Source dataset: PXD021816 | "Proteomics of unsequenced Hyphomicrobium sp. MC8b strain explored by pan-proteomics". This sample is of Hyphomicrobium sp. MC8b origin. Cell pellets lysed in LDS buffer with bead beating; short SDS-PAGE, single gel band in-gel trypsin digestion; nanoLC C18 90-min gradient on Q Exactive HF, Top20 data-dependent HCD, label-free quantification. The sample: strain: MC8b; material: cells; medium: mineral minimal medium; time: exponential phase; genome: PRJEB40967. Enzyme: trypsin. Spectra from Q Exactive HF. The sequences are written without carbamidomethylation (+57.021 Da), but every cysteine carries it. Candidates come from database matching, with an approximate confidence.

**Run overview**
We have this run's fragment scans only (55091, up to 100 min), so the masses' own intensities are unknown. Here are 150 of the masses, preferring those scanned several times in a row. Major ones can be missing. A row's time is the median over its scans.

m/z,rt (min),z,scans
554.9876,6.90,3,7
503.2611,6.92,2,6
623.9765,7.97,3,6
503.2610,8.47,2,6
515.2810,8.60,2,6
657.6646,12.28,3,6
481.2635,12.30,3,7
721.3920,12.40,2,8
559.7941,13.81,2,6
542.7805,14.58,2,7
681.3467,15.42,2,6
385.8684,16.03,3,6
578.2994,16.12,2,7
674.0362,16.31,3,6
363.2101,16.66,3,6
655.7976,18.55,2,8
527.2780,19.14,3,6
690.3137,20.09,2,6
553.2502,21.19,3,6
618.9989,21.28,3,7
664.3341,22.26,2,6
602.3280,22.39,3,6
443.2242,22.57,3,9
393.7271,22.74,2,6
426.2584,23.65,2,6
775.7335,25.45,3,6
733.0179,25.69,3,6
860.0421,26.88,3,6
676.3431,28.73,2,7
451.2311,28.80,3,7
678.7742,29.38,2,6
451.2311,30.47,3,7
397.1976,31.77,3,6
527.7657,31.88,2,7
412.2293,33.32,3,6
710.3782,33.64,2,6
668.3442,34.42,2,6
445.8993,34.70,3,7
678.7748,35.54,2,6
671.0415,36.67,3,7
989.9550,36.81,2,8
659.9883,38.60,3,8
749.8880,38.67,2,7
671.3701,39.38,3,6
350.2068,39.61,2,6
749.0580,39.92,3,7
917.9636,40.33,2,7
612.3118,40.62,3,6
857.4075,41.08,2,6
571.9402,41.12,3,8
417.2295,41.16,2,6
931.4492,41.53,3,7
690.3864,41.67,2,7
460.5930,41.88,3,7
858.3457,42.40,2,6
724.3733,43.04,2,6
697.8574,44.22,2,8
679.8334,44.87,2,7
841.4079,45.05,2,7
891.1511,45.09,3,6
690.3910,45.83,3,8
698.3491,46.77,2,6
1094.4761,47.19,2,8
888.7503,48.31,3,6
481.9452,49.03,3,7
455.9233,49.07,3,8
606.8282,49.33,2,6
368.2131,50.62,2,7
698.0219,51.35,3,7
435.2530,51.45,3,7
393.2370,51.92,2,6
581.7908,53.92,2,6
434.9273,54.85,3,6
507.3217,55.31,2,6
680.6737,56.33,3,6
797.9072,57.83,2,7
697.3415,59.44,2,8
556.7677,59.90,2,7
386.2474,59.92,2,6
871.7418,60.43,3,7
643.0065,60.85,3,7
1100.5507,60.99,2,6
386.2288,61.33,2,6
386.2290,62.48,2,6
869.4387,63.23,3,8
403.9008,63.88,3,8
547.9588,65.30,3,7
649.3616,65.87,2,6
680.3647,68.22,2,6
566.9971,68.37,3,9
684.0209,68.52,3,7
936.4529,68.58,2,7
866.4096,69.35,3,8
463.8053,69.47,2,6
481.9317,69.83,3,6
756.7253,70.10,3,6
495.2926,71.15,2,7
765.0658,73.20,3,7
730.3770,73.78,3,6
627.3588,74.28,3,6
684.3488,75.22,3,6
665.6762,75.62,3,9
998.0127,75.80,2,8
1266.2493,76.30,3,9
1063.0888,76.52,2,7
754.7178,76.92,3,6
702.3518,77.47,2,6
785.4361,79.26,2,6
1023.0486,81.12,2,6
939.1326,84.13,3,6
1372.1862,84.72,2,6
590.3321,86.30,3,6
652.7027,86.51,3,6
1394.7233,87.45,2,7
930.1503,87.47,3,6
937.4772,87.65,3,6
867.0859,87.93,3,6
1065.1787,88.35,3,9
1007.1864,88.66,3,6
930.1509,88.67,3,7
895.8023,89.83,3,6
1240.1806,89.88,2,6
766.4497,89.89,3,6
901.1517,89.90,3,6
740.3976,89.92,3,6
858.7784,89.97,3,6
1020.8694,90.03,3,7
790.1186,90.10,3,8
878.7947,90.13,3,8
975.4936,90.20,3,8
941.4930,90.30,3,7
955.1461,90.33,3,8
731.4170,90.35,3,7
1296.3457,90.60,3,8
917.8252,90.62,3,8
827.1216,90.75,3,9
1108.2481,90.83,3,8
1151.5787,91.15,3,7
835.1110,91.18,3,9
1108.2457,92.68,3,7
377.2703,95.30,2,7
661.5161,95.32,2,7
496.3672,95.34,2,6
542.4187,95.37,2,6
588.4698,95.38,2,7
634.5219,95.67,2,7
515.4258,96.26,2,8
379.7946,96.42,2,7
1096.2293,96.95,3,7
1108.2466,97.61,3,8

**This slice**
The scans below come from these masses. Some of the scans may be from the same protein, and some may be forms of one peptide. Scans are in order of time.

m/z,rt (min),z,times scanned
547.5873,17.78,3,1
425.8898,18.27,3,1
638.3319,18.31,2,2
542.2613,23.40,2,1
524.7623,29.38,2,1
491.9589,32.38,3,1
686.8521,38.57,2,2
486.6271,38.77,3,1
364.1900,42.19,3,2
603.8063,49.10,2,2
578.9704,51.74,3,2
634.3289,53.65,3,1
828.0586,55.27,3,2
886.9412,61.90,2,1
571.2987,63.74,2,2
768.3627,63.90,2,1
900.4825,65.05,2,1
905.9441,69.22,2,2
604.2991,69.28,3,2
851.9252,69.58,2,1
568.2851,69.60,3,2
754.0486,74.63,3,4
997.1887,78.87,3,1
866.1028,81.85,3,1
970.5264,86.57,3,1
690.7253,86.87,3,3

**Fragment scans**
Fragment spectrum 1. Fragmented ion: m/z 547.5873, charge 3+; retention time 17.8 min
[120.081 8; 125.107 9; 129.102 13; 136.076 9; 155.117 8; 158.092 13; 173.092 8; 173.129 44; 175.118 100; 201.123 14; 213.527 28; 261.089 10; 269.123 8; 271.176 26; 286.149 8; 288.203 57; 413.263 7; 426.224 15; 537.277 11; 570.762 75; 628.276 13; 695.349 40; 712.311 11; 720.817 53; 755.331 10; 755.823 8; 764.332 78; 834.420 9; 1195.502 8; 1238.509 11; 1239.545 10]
Leading candidate: LSGQDCERGTFSQR, 99%
Assignments:
120.081 → immonium F
158.092 → y1-NH3
173.129 → a2
175.118 → y1
201.123 → b2
286.149 → y2-NH3
426.224 → y7++
537.277 → y4
570.762 → y9++
628.276 → y10++
695.349 → y6
720.817 → y12++
755.331 → y13-H2O++
755.823 → y13-NH3++
764.332 → y13++
834.420 → y7-NH3
1238.509 → y10-NH3

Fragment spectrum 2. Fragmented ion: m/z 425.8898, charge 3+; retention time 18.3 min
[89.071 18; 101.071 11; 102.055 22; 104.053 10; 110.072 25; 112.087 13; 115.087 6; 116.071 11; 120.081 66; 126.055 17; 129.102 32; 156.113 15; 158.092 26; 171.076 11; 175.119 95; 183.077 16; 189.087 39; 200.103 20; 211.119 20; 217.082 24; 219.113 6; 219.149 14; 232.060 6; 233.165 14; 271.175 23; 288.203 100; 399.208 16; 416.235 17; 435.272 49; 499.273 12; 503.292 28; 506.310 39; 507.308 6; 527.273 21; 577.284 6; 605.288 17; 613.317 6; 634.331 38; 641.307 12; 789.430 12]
Leading candidate: ARNGQNEAFLR, 99%
Assignments:
101.071 → immonium Q
102.055 → immonium E
112.087 → immonium R-NH3
120.081 → immonium F
158.092 → y1-NH3
175.119 → y1
211.119 → b2-NH3
219.113 → int AF
271.175 → y2-NH3
288.203 → y2
399.208 → b4
435.272 → y3
499.273 → a5
506.310 → y4
527.273 → b5
613.317 → a6
641.307 → b6

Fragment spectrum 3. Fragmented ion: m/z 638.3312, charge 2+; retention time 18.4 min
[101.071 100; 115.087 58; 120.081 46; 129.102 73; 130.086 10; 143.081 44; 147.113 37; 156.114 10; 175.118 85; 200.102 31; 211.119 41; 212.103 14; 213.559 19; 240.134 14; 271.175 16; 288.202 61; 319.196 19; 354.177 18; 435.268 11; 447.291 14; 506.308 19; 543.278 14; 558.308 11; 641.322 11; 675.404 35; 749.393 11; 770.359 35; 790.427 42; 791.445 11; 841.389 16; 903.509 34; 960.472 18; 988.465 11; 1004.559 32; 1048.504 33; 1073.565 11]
The same neutral mass as scan 2, at another charge and at about the same time. Recurring here: scan 2's b6, y1, y2, y3 and y4.
Leading candidate: ARNGQNEAFLR, 99%
Assignments:
101.071 → immonium Q
120.081 → immonium F
175.118 → y1
211.119 → b2-NH3
271.175 → y2-NH3
288.202 → y2
435.268 → y3
506.308 → y4
641.322 → b6
749.393 → y6
770.359 → b7
841.389 → b8
988.465 → b9
1048.504 → y9

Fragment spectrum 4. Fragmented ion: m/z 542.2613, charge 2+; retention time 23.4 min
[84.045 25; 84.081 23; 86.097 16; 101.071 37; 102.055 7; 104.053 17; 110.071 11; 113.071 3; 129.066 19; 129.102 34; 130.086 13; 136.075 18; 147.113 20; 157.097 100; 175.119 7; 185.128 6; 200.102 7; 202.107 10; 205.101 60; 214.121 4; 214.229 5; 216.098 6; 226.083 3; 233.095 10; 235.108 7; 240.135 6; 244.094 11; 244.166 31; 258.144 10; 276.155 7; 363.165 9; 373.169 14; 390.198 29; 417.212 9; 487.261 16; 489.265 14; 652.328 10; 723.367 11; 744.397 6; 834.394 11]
Leading candidate: TMQAYVNEK, 99%
Assignments:
84.045 → immonium E-H2O
84.081 → immonium K-NH3
101.071 → immonium Q
102.055 → immonium E
104.053 → immonium M
129.102 → y1-H2O
130.086 → y1-NH3
136.075 → immonium Y
147.113 → y1
205.101 → a2
233.095 → b2
258.144 → y2-H2O
276.155 → y2
363.165 → int QAY
373.169 → y3-NH3
390.198 → y3
417.212 → y7-H2O++
489.265 → y4
652.328 → y5
723.367 → y6
834.394 → y7-NH3

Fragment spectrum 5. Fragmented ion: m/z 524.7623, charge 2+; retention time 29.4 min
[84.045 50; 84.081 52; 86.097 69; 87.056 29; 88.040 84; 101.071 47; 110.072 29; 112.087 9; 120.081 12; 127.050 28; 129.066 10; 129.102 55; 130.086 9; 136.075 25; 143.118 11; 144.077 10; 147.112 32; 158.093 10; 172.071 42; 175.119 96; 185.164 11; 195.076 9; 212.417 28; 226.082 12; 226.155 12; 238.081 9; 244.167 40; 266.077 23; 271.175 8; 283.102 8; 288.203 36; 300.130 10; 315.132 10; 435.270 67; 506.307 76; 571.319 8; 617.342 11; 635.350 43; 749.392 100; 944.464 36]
Against scan 2, this peptide measures about 227.14 Da lighter. The peaks in common include scan 2's y1, y2, y3 and y4. Shifted by that mass: scan 2's b4 to 172.071 (b2 here), b5 to 300.130 (b3 here).
Leading candidate: NGQNEAFLR, 99%
Assignments:
84.045 → immonium E-H2O
86.097 → immonium L/I
87.056 → a1
101.071 → immonium Q
112.087 → immonium R-NH3
120.081 → immonium F
144.077 → a2
158.093 → y1-NH3
172.071 → b2
175.119 → y1
271.175 → y2-NH3
283.102 → b3-NH3
288.203 → y2
300.130 → b3
315.132 → int NEA
435.270 → y3
506.307 → y4
617.342 → y5-H2O
635.350 → y5
749.392 → y6

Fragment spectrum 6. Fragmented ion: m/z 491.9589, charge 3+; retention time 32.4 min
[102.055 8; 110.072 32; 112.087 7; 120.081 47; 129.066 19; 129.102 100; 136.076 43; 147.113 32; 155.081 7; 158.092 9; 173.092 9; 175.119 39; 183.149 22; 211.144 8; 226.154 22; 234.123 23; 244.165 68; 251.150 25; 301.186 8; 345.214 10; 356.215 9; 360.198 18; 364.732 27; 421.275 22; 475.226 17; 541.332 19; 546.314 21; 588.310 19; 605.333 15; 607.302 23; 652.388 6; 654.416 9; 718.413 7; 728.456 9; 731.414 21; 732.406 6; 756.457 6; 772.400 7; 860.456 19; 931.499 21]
Leading candidate: NFRKPLILM[Oxidation]TPK, 99%
Assignments:
112.087 → immonium R-NH3
120.081 → immonium F
129.102 → y1-H2O
147.113 → y1
226.154 → y2-H2O
234.123 → a2
244.165 → y2
345.214 → y3
475.226 → y4-NH3
541.332 → y5-CH4SO
546.314 → b4
588.310 → y5-NH3
605.333 → y5
654.416 → y6-CH4SO
718.413 → y6
728.456 → a6
756.457 → b6

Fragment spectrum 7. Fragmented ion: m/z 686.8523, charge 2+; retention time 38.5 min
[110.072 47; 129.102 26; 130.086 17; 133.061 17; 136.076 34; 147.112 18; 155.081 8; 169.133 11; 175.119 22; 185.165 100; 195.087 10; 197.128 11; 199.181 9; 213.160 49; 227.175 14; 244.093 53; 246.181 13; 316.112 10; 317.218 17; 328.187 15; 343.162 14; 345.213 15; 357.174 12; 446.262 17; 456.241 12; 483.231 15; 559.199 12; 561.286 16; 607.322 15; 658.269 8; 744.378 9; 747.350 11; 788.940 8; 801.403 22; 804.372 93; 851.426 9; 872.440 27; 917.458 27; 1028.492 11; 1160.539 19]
Leading candidate: LVDQIGGEDEAVK, 99%
Assignments:
129.102 → y1-H2O
130.086 → y1-NH3
147.112 → y1
185.165 → a2
213.160 → b2
244.093 → int DQ
246.181 → y2
316.112 → int DEA
317.218 → y3
328.187 → b3
343.162 → int VDQ
357.174 → int DQI
446.262 → y4
456.241 → b4
561.286 → y5
747.350 → y7
804.372 → y8
917.458 → y9
1028.492 → y10-NH3
1160.539 → y11

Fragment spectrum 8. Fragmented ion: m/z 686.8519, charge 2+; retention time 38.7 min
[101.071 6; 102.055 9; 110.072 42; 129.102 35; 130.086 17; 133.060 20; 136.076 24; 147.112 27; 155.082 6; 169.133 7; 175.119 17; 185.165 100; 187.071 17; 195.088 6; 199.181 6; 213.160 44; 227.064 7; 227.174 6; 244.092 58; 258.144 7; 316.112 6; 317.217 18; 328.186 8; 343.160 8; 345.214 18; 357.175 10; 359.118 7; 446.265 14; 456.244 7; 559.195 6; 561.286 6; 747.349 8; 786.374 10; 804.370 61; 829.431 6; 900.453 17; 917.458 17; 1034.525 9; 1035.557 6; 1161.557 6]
The same precursor as scan 7 and at about the same time. Shared peaks include scan 7's b3, b4, y1, y3, y5, y7, y8 and y9.
Leading candidate: LVDQIGGEDEAVK, 99%
Assignments:
101.071 → immonium Q
102.055 → immonium E
129.102 → y1-H2O
130.086 → y1-NH3
147.112 → y1
185.165 → a2
187.071 → int GE
213.160 → b2
244.092 → int DQ
316.112 → int DEA
317.217 → y3
328.186 → b3
343.160 → int VDQ
357.175 → int DQI
359.118 → int GGED
456.244 → b4
561.286 → y5
747.349 → y7
804.370 → y8
917.458 → y9

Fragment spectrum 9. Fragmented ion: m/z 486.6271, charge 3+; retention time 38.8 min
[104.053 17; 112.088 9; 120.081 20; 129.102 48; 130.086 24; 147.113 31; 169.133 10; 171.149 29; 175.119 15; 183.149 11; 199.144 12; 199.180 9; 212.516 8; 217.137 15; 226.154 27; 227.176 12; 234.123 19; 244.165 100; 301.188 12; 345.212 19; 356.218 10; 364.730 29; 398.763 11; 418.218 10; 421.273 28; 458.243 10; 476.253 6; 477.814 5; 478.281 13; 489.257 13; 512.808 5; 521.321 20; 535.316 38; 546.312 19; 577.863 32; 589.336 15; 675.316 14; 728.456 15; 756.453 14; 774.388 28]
Compared with scan 6, this peptide measures about 16.00 Da lighter. Shared peaks include scan 6's b4, b6, y1, y2 and y3. Moved by the same mass: scan 6's y5 to 589.336.
Leading candidate: NFRKPLILMTPK, 99%
Assignments:
104.053 → immonium M
112.088 → immonium R-NH3
120.081 → immonium F
129.102 → y1-H2O
130.086 → y1-NH3
147.113 → y1
226.154 → y2-H2O
234.123 → a2
244.165 → y2
345.212 → y3
418.218 → b3
458.243 → y4-H2O
476.253 → y4
546.312 → b4
589.336 → y5
728.456 → a6
756.453 → b6

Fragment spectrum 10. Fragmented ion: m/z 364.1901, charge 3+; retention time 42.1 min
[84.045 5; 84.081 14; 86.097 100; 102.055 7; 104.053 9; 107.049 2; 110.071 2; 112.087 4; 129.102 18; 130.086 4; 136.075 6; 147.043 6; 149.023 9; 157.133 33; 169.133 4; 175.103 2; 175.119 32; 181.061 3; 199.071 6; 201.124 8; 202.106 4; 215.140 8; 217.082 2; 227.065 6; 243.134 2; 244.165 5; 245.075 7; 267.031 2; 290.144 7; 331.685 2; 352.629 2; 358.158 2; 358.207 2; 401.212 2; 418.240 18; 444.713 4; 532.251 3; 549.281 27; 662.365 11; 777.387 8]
Leading candidate: ALEDLMKDR, 99%
Assignments:
84.045 → immonium E-H2O
84.081 → immonium K-NH3
86.097 → immonium L/I
102.055 → immonium E
104.053 → immonium M
112.087 → immonium R-NH3
157.133 → a2
175.119 → y1
215.140 → int LE-CO
217.082 → int ED-CO
227.065 → int ED-H2O
243.134 → int LE
245.075 → int ED
290.144 → y2
331.685 → y5++
358.158 → int LED
401.212 → b7++
418.240 → y3
444.713 → y7-H2O++
532.251 → y4-NH3
549.281 → y4
662.365 → y5
777.387 → y6

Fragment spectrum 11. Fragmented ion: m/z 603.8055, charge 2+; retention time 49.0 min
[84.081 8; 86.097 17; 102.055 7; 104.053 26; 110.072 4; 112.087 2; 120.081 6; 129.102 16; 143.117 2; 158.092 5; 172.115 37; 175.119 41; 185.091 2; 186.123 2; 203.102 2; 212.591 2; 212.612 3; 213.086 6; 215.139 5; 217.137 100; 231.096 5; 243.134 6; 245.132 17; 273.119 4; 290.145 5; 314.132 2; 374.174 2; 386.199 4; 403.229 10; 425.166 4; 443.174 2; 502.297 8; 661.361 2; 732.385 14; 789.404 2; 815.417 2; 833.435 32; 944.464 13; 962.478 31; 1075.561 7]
Leading candidate: MLETETVLDR, 99%
Assignments:
86.097 → immonium L/I
102.055 → immonium E
104.053 → immonium M
112.087 → immonium R-NH3
158.092 → y1-NH3
175.119 → y1
203.102 → int ET-CO
213.086 → int ET-H2O
215.139 → int LE-CO
217.137 → a2
231.096 → int ET
243.134 → int LE
245.132 → b2
273.119 → y2-NH3
290.145 → y2
374.174 → b3
386.199 → y3-NH3
403.229 → y3
502.297 → y4
732.385 → y6
815.417 → y7-H2O
833.435 → y7
944.464 → y8-H2O
962.478 → y8
1075.561 → y9

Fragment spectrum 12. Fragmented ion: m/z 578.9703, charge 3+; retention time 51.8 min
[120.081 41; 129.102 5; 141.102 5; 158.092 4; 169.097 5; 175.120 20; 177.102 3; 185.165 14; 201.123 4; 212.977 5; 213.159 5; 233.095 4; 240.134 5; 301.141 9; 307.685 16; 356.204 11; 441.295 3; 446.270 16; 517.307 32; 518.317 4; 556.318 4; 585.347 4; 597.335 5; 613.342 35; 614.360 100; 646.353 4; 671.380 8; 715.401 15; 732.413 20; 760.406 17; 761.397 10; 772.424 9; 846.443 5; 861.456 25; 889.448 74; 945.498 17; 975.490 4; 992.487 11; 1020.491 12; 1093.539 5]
Leading candidate: RAQIAGFEM[Oxidation]TPAASLR, 90%
Assignments:
120.081 → immonium F
141.102 → int PA-CO
158.092 → y1-NH3
169.097 → int PA
175.120 → y1
201.123 → int SL
240.134 → int PAA
307.685 → y6++
356.204 → b3
446.270 → y4
517.307 → y5
614.360 → y6
715.401 → y7
1020.491 → b9

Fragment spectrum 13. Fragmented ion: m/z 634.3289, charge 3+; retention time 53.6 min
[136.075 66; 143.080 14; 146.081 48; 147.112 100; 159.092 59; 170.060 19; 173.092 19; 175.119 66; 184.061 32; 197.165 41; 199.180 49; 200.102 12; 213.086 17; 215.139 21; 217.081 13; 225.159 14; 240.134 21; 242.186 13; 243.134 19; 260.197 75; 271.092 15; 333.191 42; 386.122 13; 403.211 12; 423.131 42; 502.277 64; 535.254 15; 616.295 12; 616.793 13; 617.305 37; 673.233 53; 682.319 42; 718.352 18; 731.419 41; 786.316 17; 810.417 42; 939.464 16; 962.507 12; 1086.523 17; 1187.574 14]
Leading candidate: KLIETETFEKFCDLK, 99%
Assignments:
147.112 → y1
225.159 → b2-NH3
242.186 → b2
260.197 → y2
423.131 → int FCD
535.254 → y4
682.319 → y5
810.417 → y6
939.464 → y7
962.507 → b8
1086.523 → y8
1187.574 → y9

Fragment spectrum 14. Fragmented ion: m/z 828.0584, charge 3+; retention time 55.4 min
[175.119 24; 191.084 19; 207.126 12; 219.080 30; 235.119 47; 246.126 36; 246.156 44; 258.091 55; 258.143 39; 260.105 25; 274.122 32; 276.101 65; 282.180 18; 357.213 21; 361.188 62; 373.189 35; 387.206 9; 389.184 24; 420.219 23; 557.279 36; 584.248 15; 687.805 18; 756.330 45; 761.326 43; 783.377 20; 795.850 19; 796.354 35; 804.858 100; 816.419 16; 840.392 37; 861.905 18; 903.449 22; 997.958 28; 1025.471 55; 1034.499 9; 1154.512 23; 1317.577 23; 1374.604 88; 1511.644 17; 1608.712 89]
Leading candidate: MSGLVCLLPHGYEGQGPEHSSAR, 99%
Assignments:
175.119 → y1
191.084 → a2
207.126 → int PH-CO
219.080 → b2
235.119 → int PH
246.126 → int CL-CO
246.156 → y2
258.091 → b3-H2O
258.143 → int SGL
260.105 → int VC
274.122 → int CL
276.101 → b3
357.213 → int SGLV
361.188 → a4
373.189 → int LVC
387.206 → int CLL
389.184 → b4
420.219 → y4
557.279 → y5
584.248 → int PHGYE
687.805 → y13++
756.330 → y14++
783.377 → y7
795.850 → y15-H2O++
796.354 → y15-NH3++
804.858 → y15++
840.392 → y8
997.958 → y18++
1025.471 → y10
1154.512 → y11
1317.577 → y12
1374.604 → y13
1511.644 → y14
1608.712 → y15

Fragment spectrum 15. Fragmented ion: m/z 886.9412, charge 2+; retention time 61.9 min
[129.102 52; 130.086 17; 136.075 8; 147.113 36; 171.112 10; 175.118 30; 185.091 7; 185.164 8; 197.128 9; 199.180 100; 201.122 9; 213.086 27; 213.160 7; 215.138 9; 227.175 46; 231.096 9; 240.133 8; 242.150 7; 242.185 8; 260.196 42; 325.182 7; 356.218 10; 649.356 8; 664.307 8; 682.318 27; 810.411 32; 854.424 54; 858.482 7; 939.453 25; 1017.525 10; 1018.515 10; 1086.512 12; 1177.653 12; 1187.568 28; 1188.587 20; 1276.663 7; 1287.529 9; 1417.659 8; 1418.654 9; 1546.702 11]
Compared with scan 13, the neutral mass is about 128.10 Da lighter. Shared peaks include scan 13's y1, y2, y5, y6, y7, y8 and y9.
Leading candidate: LIETETFEKFCDLK, 99%
Assignments:
129.102 → y1-H2O
130.086 → y1-NH3
147.113 → y1
199.180 → a2
213.086 → int ET-H2O
227.175 → b2
231.096 → int ET
242.185 → y2-H2O
260.196 → y2
356.218 → b3
664.307 → y5-H2O
682.318 → y5
810.411 → y6
939.453 → y7
1086.512 → y8
1187.568 → y9
1417.659 → y11
1418.654 → y11 iso1
1546.702 → y12

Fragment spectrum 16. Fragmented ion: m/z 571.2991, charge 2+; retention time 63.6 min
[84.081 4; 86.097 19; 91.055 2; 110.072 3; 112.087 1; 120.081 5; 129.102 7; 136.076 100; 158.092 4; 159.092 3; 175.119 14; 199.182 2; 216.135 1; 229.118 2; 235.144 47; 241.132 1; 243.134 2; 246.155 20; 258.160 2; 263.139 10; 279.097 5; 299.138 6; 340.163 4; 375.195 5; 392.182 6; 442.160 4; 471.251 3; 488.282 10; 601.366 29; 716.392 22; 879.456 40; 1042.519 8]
Leading candidate: not identified

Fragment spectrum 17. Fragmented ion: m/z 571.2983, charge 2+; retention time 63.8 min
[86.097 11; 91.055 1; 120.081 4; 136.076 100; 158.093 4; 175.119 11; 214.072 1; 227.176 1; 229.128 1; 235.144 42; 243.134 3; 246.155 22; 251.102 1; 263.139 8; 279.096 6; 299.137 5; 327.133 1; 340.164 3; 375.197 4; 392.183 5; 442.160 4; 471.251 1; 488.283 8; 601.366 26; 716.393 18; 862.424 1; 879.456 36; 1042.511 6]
Leading candidate: not identified

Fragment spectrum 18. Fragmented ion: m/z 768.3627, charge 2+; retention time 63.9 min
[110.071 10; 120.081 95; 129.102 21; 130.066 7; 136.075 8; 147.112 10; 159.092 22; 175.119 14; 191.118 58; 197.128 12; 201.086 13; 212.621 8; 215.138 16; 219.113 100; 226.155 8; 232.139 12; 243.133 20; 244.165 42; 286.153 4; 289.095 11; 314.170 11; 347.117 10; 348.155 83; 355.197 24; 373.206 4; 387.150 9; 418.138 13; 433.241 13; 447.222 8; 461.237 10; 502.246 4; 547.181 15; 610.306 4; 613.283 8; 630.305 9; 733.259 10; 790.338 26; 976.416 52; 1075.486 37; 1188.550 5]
Leading candidate: FAEIVWCQEEPK, 99%
Assignments:
120.081 → immonium F
129.102 → y1-H2O
147.112 → y1
159.092 → immonium W
191.118 → a2
201.086 → int AE
215.138 → int EI-CO
219.113 → b2
226.155 → y2-H2O
243.133 → int EI
244.165 → y2
286.153 → int VW
289.095 → int CQ
314.170 → int AEI
347.117 → int WC
348.155 → b3
355.197 → y3-H2O
373.206 → y3
387.150 → int QEE
418.138 → int CQE
433.241 → a4
461.237 → b4
502.246 → y4
547.181 → int CQEE
613.283 → y5-NH3
630.305 → y5
790.338 → y6
976.416 → y7
1075.486 → y8

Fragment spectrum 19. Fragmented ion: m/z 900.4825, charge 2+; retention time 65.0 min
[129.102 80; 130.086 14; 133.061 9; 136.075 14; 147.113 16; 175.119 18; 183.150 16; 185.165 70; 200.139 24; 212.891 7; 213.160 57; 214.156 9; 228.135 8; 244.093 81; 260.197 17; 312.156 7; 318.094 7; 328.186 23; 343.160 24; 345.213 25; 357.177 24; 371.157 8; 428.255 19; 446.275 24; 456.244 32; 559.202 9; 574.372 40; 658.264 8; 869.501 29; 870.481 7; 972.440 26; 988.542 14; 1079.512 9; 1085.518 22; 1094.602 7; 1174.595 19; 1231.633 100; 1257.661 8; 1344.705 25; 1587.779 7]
Relative to scan 7, the neutral mass is about 427.26 Da heavier. Recurring here: scan 7's b2, b3, b4 and y1. Moved by the same mass: scan 7's y5 to 988.542 (y8 here), y7 to 1174.595 (y10 here), y8 to 1231.633 (y11 here), y9 to 1344.705 (y12 here), y11 to 1587.779 (y14 here).
Leading candidate: LVDQIGGEDEAVKWLK, 99%
Assignments:
129.102 → y1-H2O
130.086 → y1-NH3
147.113 → y1
185.165 → a2
213.160 → b2
228.135 → int IGG
244.093 → int DQ
260.197 → y2
328.186 → b3
343.160 → int VDQ
357.177 → int DQI
446.275 → y3
456.244 → b4
574.372 → y4
988.542 → y8
1174.595 → y10
1231.633 → y11
1344.705 → y12
1587.779 → y14

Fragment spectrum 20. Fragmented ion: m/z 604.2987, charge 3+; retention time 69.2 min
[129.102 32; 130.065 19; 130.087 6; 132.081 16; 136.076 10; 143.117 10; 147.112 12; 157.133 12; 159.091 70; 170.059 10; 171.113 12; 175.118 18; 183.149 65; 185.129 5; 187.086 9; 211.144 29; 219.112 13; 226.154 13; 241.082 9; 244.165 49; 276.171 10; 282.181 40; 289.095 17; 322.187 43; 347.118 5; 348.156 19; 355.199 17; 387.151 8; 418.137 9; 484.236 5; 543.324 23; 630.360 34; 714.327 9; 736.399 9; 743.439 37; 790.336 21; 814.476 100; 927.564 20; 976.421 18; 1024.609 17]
Compared with scan 18, this peptide measures about 275.16 Da heavier. The peaks in common include scan 18's y1, y2, y6 and y7. Shifted by that mass: scan 18's b4 to 736.399 (b6 here).
Leading candidate: FKFAEIVWCQEEPK, 90%
Assignments:
129.102 → y1-H2O
130.087 → y1-NH3
147.112 → y1
159.091 → immonium W
226.154 → y2-H2O
244.165 → y2
276.171 → b2
348.156 → int FAE
355.199 → y3-H2O
387.151 → int QEE
418.137 → int CQE
484.236 → y4-H2O
736.399 → b6
790.336 → y6
976.421 → y7

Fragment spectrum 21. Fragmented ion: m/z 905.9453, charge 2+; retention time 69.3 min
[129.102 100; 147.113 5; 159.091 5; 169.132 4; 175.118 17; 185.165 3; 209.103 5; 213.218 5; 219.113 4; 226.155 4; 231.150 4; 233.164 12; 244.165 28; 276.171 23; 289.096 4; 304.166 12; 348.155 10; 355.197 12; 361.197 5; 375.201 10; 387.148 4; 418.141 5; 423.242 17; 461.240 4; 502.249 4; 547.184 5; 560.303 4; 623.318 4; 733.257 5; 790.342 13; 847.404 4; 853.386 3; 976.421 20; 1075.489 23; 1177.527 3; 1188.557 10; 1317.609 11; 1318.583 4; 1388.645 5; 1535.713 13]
The same neutral mass as scan 20, in a different charge state and at about the same time. The peaks in common include scan 20's b2, y1, y2, y6 and y7.
Leading candidate: FKFAEIVWCQEEPK, 99%
Assignments:
129.102 → y1-H2O
147.113 → y1
159.091 → immonium W
219.113 → int FA
226.155 → y2-H2O
244.165 → y2
276.171 → b2
289.096 → int CQ
348.155 → int FAE
355.197 → y3-H2O
387.148 → int QEE
418.141 → int CQE
423.242 → b3
461.240 → int FAEI
502.249 → y4
547.184 → int CQEE
623.318 → b5
790.342 → y6
976.421 → y7
1075.489 → y8
1188.557 → y9
1317.609 → y10
1388.645 → y11
1535.713 → y12

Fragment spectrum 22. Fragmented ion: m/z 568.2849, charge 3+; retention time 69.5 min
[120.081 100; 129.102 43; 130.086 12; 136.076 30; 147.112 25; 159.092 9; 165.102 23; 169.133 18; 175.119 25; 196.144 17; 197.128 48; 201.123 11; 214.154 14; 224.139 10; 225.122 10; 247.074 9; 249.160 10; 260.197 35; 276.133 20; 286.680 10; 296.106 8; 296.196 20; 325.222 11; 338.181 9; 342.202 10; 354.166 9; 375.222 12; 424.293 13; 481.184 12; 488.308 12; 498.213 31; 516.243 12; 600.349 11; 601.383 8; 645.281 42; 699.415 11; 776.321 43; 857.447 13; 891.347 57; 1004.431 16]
Leading candidate: FQKPVVIDMFCYR, 99%
Assignments:
120.081 → immonium F
136.076 → immonium Y
169.133 → int PV-CO
175.119 → y1
197.128 → int PV
247.074 → int DM
276.133 → b2
296.196 → int PVV
325.222 → int KPV
338.181 → y2
424.293 → int KPVV
481.184 → y3-NH3
498.213 → y3
600.349 → b5
645.281 → y4
699.415 → b6
776.321 → y5
891.347 → y6
1004.431 → y7

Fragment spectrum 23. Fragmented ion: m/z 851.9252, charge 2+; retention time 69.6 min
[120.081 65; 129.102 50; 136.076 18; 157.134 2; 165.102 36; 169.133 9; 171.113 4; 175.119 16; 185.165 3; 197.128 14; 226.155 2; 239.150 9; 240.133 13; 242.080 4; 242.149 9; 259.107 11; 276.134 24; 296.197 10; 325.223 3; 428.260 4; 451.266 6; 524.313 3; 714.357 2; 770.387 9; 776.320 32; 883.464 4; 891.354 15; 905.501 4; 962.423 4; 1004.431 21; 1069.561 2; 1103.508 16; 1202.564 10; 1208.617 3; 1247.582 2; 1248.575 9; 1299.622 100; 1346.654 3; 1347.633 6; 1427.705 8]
The same neutral mass as scan 22, at another charge and at about the same time. Shared peaks include scan 22's b2, y1, y5, y6 and y7.
Leading candidate: FQKPVVIDMFCYR, 99%
Assignments:
120.081 → immonium F
136.076 → immonium Y
169.133 → int PV-CO
175.119 → y1
197.128 → int PV
226.155 → int KP
259.107 → b2-NH3
276.134 → b2
296.197 → int PVV
325.223 → int KPV
714.357 → y11++
776.320 → y5
891.354 → y6
1004.431 → y7
1103.508 → y8
1202.564 → y9
1299.622 → y10
1347.633 → b11-H2O
1427.705 → y11

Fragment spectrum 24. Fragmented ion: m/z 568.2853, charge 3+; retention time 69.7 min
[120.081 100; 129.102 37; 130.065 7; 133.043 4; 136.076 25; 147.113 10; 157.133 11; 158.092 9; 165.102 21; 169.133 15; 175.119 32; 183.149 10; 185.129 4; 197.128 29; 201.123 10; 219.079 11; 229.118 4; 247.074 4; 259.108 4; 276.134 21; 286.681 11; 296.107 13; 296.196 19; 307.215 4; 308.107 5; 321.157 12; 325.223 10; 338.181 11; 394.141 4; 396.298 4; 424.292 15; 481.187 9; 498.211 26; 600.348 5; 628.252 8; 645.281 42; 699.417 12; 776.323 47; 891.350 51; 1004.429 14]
The same precursor as scan 22 and at about the same time. Recurring here: scan 22's b6, y1, y2, y3, y4, y5, y6 and y7.
Leading candidate: FQKPVVIDMFCYR, 99%
Assignments:
120.081 → immonium F
133.043 → immonium C(cam)
136.076 → immonium Y
158.092 → y1-NH3
169.133 → int PV-CO
175.119 → y1
197.128 → int PV
201.123 → int ID-CO
219.079 → int DM-CO
229.118 → int ID
247.074 → int DM
259.108 → b2-NH3
276.134 → b2
296.196 → int PVV
308.107 → int FC
321.157 → y2-NH3
325.223 → int KPV
338.181 → y2
394.141 → int DMF
424.292 → int KPVV
481.187 → y3-NH3
498.211 → y3
600.348 → b5
628.252 → y4-NH3
645.281 → y4
699.417 → b6
776.323 → y5
891.350 → y6
1004.429 → y7

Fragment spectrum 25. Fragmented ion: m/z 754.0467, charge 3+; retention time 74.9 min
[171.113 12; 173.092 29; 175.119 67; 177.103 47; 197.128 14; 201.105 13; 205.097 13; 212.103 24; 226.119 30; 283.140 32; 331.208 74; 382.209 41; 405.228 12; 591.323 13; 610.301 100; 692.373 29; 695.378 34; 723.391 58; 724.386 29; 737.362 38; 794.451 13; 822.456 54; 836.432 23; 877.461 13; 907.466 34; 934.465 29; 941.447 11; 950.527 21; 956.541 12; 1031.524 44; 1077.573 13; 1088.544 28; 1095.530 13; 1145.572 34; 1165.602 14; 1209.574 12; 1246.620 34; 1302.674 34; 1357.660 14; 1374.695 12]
Leading candidate: none found

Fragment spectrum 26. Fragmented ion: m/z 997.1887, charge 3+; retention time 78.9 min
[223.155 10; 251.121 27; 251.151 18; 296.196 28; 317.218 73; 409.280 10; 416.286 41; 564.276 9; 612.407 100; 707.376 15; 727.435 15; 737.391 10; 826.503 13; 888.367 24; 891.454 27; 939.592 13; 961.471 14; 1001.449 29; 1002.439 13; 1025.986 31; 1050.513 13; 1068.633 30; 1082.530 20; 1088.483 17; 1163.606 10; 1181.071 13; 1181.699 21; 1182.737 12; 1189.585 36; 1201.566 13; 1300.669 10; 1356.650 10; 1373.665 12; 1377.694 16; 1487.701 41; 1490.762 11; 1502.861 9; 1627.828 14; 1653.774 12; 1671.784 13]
Leading candidate: MFDGNSVHLSLTANPSHLEIVDPVVLGK, 99%
Assignments:
223.155 → int HL-CO
251.121 → a2
251.151 → int HL
296.196 → int PVV
317.218 → y3
409.280 → int PVVL
416.286 → y4
564.276 → int PSHLE
612.407 → y6
727.435 → y7
826.503 → y8
888.367 → b8
939.592 → y9
961.471 → b18++
1001.449 → b9
1025.986 → b19++
1068.633 → y10
1082.530 → b20++
1088.483 → b10
1181.071 → b22-NH3++
1181.699 → y11
1189.585 → b22++
1201.566 → b11
1373.665 → b13
1487.701 → b14
1502.861 → y14
1653.774 → b16-H2O
1671.784 → b16

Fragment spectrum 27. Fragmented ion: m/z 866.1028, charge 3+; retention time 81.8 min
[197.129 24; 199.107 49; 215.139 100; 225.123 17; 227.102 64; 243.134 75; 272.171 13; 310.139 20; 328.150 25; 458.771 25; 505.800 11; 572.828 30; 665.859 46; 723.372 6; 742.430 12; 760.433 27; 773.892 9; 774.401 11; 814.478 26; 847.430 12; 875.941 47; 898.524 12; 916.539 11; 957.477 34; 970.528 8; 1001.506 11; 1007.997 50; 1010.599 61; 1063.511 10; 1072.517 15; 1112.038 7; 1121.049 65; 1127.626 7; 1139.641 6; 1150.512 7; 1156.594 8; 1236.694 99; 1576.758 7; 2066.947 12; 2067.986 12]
Leading candidate: ELLPETYGFTEGDLDRPIFIDR, 99%
Assignments:
199.107 → int PE-CO
215.139 → a2
225.123 → b2-H2O
227.102 → int PE
243.134 → b2
310.139 → int PET-H2O
328.150 → int PET
458.771 → y7++
572.828 → y9++
723.372 → y12++
742.430 → y6-H2O
760.433 → y6
773.892 → y13++
847.430 → y14++
875.941 → y15++
898.524 → y7-H2O
916.539 → y7
957.477 → y16++
1007.997 → y17++
1063.511 → y18-H2O++
1072.517 → y18++
1112.038 → y19-H2O++
1121.049 → y19++
1127.626 → y9-NH3

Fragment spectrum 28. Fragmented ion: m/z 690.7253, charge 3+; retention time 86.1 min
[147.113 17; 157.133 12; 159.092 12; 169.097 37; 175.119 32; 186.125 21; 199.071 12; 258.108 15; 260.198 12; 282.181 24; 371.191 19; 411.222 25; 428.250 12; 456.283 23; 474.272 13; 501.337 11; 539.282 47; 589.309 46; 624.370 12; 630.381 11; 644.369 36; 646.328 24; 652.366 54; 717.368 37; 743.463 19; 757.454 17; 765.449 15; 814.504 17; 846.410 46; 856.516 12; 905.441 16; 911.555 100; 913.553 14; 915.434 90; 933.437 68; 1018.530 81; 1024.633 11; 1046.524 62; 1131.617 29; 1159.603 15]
Leading candidate: RFGLDGAESIIPALEQIIK, 99%
Assignments:
147.113 → y1
169.097 → int PA
258.108 → int EQ
260.198 → y2
282.181 → int IPA
371.191 → int LEQ
411.222 → int PALE
456.283 → y8++
501.337 → y4
539.282 → int PALEQ
589.309 → b5
630.381 → y5
646.328 → b6
652.366 → int PALEQI
717.368 → b7
743.463 → y6
814.504 → y7
846.410 → b8
905.441 → a9
911.555 → y8
915.434 → b9-H2O
933.437 → b9
1018.530 → a10
1024.633 → y9
1046.524 → b10
1131.617 → a11
1159.603 → b11

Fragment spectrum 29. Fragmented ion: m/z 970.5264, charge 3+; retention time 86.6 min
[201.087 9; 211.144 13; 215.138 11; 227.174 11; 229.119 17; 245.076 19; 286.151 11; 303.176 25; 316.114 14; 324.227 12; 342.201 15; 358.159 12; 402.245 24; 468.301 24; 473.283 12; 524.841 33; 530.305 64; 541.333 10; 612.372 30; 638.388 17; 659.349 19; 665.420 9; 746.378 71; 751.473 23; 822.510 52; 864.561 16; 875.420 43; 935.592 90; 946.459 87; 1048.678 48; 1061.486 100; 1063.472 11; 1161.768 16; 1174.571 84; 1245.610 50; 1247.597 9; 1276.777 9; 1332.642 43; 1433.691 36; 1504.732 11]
Leading candidate: AILKN[Deamidated]APILLLDEATSALDAESEGAVQR, 95%
Assignments:
201.087 → int EA
211.144 → int PI
227.174 → int IL
229.119 → int LD
245.076 → int DE
286.151 → y2-NH3
303.176 → y2
316.114 → int DEA
324.227 → int PIL
342.201 → int LLD
358.159 → int LDE
402.245 → y3
468.301 → b9++
473.283 → y4
524.841 → b10++
530.305 → y5
541.333 → b5
612.372 → b6
659.349 → y6
665.420 → int PILLLD
746.378 → y7
822.510 → b8
875.420 → y8
935.592 → b9
946.459 → y9
1048.678 → b10
1061.486 → y10
1161.768 → b11
1174.571 → y11
1245.610 → y12
1276.777 → b12
1332.642 → y13
1433.691 → y14
1504.732 → y15

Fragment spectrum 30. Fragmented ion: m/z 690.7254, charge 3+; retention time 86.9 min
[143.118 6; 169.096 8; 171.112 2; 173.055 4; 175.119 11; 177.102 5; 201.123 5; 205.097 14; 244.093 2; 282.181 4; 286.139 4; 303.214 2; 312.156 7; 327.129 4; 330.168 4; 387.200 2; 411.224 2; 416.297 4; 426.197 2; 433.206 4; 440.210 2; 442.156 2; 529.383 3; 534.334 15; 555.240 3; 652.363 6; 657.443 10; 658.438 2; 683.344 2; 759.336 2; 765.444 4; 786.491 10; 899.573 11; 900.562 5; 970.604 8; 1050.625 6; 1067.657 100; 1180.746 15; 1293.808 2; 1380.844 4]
Leading candidate: FGLDGAESIIPALEQIIKR, 99%
Assignments:
143.118 → int GL-CO
169.096 → int PA
171.112 → int GL
173.055 → int DG
175.119 → y1
177.102 → a2
201.123 → int SI
205.097 → b2
244.093 → int DGA
282.181 → int IPA
286.139 → int GLD
303.214 → y2
312.156 → int ESI-H2O
330.168 → int ESI
411.224 → int PALE
416.297 → y3
433.206 → b4
529.383 → y4
534.334 → y9++
652.363 → int PALEQI
657.443 → y5
759.336 → b8-H2O
786.491 → y6
899.573 → y7
970.604 → y8
1050.625 → y9-NH3
1067.657 → y9
1180.746 → y10
1293.808 → y11
1380.844 → y12

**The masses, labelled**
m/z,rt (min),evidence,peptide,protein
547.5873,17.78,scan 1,LSGQDCERGTFSQR,2-oxoglutarate dehydrogenase E1 component (A0A1I7NSH7)
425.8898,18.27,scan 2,ARNGQNEAFLR,2-oxoglutarate dehydrogenase E1 component (A0A1I7NSH7)
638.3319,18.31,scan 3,ARNGQNEAFLR,2-oxoglutarate dehydrogenase E1 component (A0A1I7NSH7)
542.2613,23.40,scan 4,TMQAYVNEK,"ATP-binding cassette, subfamily B (A0A1I7MZB7)"
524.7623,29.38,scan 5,NGQNEAFLR,2-oxoglutarate dehydrogenase E1 component (A0A1I7NSH7)
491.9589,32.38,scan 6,NFRKPLILM[Oxidation]TPK,2-oxoglutarate dehydrogenase E1 component (A0A1I7NSH7)
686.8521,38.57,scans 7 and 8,LVDQIGGEDEAVK,"Signal peptide peptidase SppA, 36K type (N0BDN1)"
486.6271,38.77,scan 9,NFRKPLILMTPK,2-oxoglutarate dehydrogenase E1 component (A0A1I7NSH7)
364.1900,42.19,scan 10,ALEDLMKDR,"ATP-binding cassette, subfamily B (A0A1I7MZB7)"
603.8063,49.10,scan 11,MLETETVLDR,"Signal peptide peptidase SppA, 36K type (N0BDN1)"
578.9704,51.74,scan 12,RAQIAGFEM[Oxidation]TPAASLR,a variant or close relative of 2-oxoglutarate dehydrogenase E1 component (A0A1I7NSH7)
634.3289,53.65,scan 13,KLIETETFEKFCDLK,2-oxoglutarate dehydrogenase E1 component (A0A1I7NSH7)
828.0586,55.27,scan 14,MSGLVCLLPHGYEGQGPEHSSAR,2-oxoglutarate dehydrogenase E1 component (A0A1I7NSH7)
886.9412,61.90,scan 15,LIETETFEKFCDLK,2-oxoglutarate dehydrogenase E1 component (A0A1I7NSH7)
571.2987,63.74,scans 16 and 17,no label,-
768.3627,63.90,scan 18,FAEIVWCQEEPK,2-oxoglutarate dehydrogenase E1 component (A0A1I7NSH7)
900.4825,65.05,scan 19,LVDQIGGEDEAVKWLK,"Signal peptide peptidase SppA, 36K type (N0BDN1)"
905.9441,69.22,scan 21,FKFAEIVWCQEEPK,2-oxoglutarate dehydrogenase E1 component (A0A1I7NSH7)
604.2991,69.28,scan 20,FKFAEIVWCQEEPK,2-oxoglutarate dehydrogenase E1 component (A0A1I7NSH7)
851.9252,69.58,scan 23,FQKPVVIDMFCYR,2-oxoglutarate dehydrogenase E1 component (A0A1I7NSH7)
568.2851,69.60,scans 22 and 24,FQKPVVIDMFCYR,2-oxoglutarate dehydrogenase E1 component (A0A1I7NSH7)
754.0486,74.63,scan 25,no label,-
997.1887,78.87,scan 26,MFDGNSVHLSLTANPSHLEIVDPVVLGK,a variant or close relative of 2-oxoglutarate dehydrogenase E1 component (A0A1I7NSH7)
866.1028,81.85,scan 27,ELLPETYGFTEGDLDRPIFIDR,a variant or close relative of 2-oxoglutarate dehydrogenase E1 component (A0A1I7NSH7)
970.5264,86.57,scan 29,AILKN[Deamidated]APILLLDEATSALDAESEGAVQR,"ATP-binding cassette, subfamily B (A0A1I7MZB7)"
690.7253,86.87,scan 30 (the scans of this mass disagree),FGLDGAESIIPALEQIIKR,2-oxoglutarate dehydrogenase E1 component (A0A1I7NSH7)

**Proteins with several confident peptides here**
- Scans 1, 2, 3, 5, 6, 9, 12, 13, 14, 15, 18, 20, 21, 22, 23, 24, 26, 27, 28 and 30: 15 peptides of 2-oxoglutarate dehydrogenase E1 component (SAMN04488557_3219, A0A1I7NSH7, Hyphomicrobium facile) or of its close relatives.
- Scans 4, 10 and 29: 3 peptides of ATP-binding cassette, subfamily B (SAMN04488557_0839, A0A1I7MZB7, Hyphomicrobium facile). These scans cover residues 234-242 and 515-551 of its 607 residues.
- Scans 7, 8, 11 and 19: 3 peptides of Signal peptide peptidase SppA, 36K type (HYPDE_34598, N0BDN1, Hyphomicrobium denitrificans). These scans cover residues 14-23 and 249-264 of its 334 residues.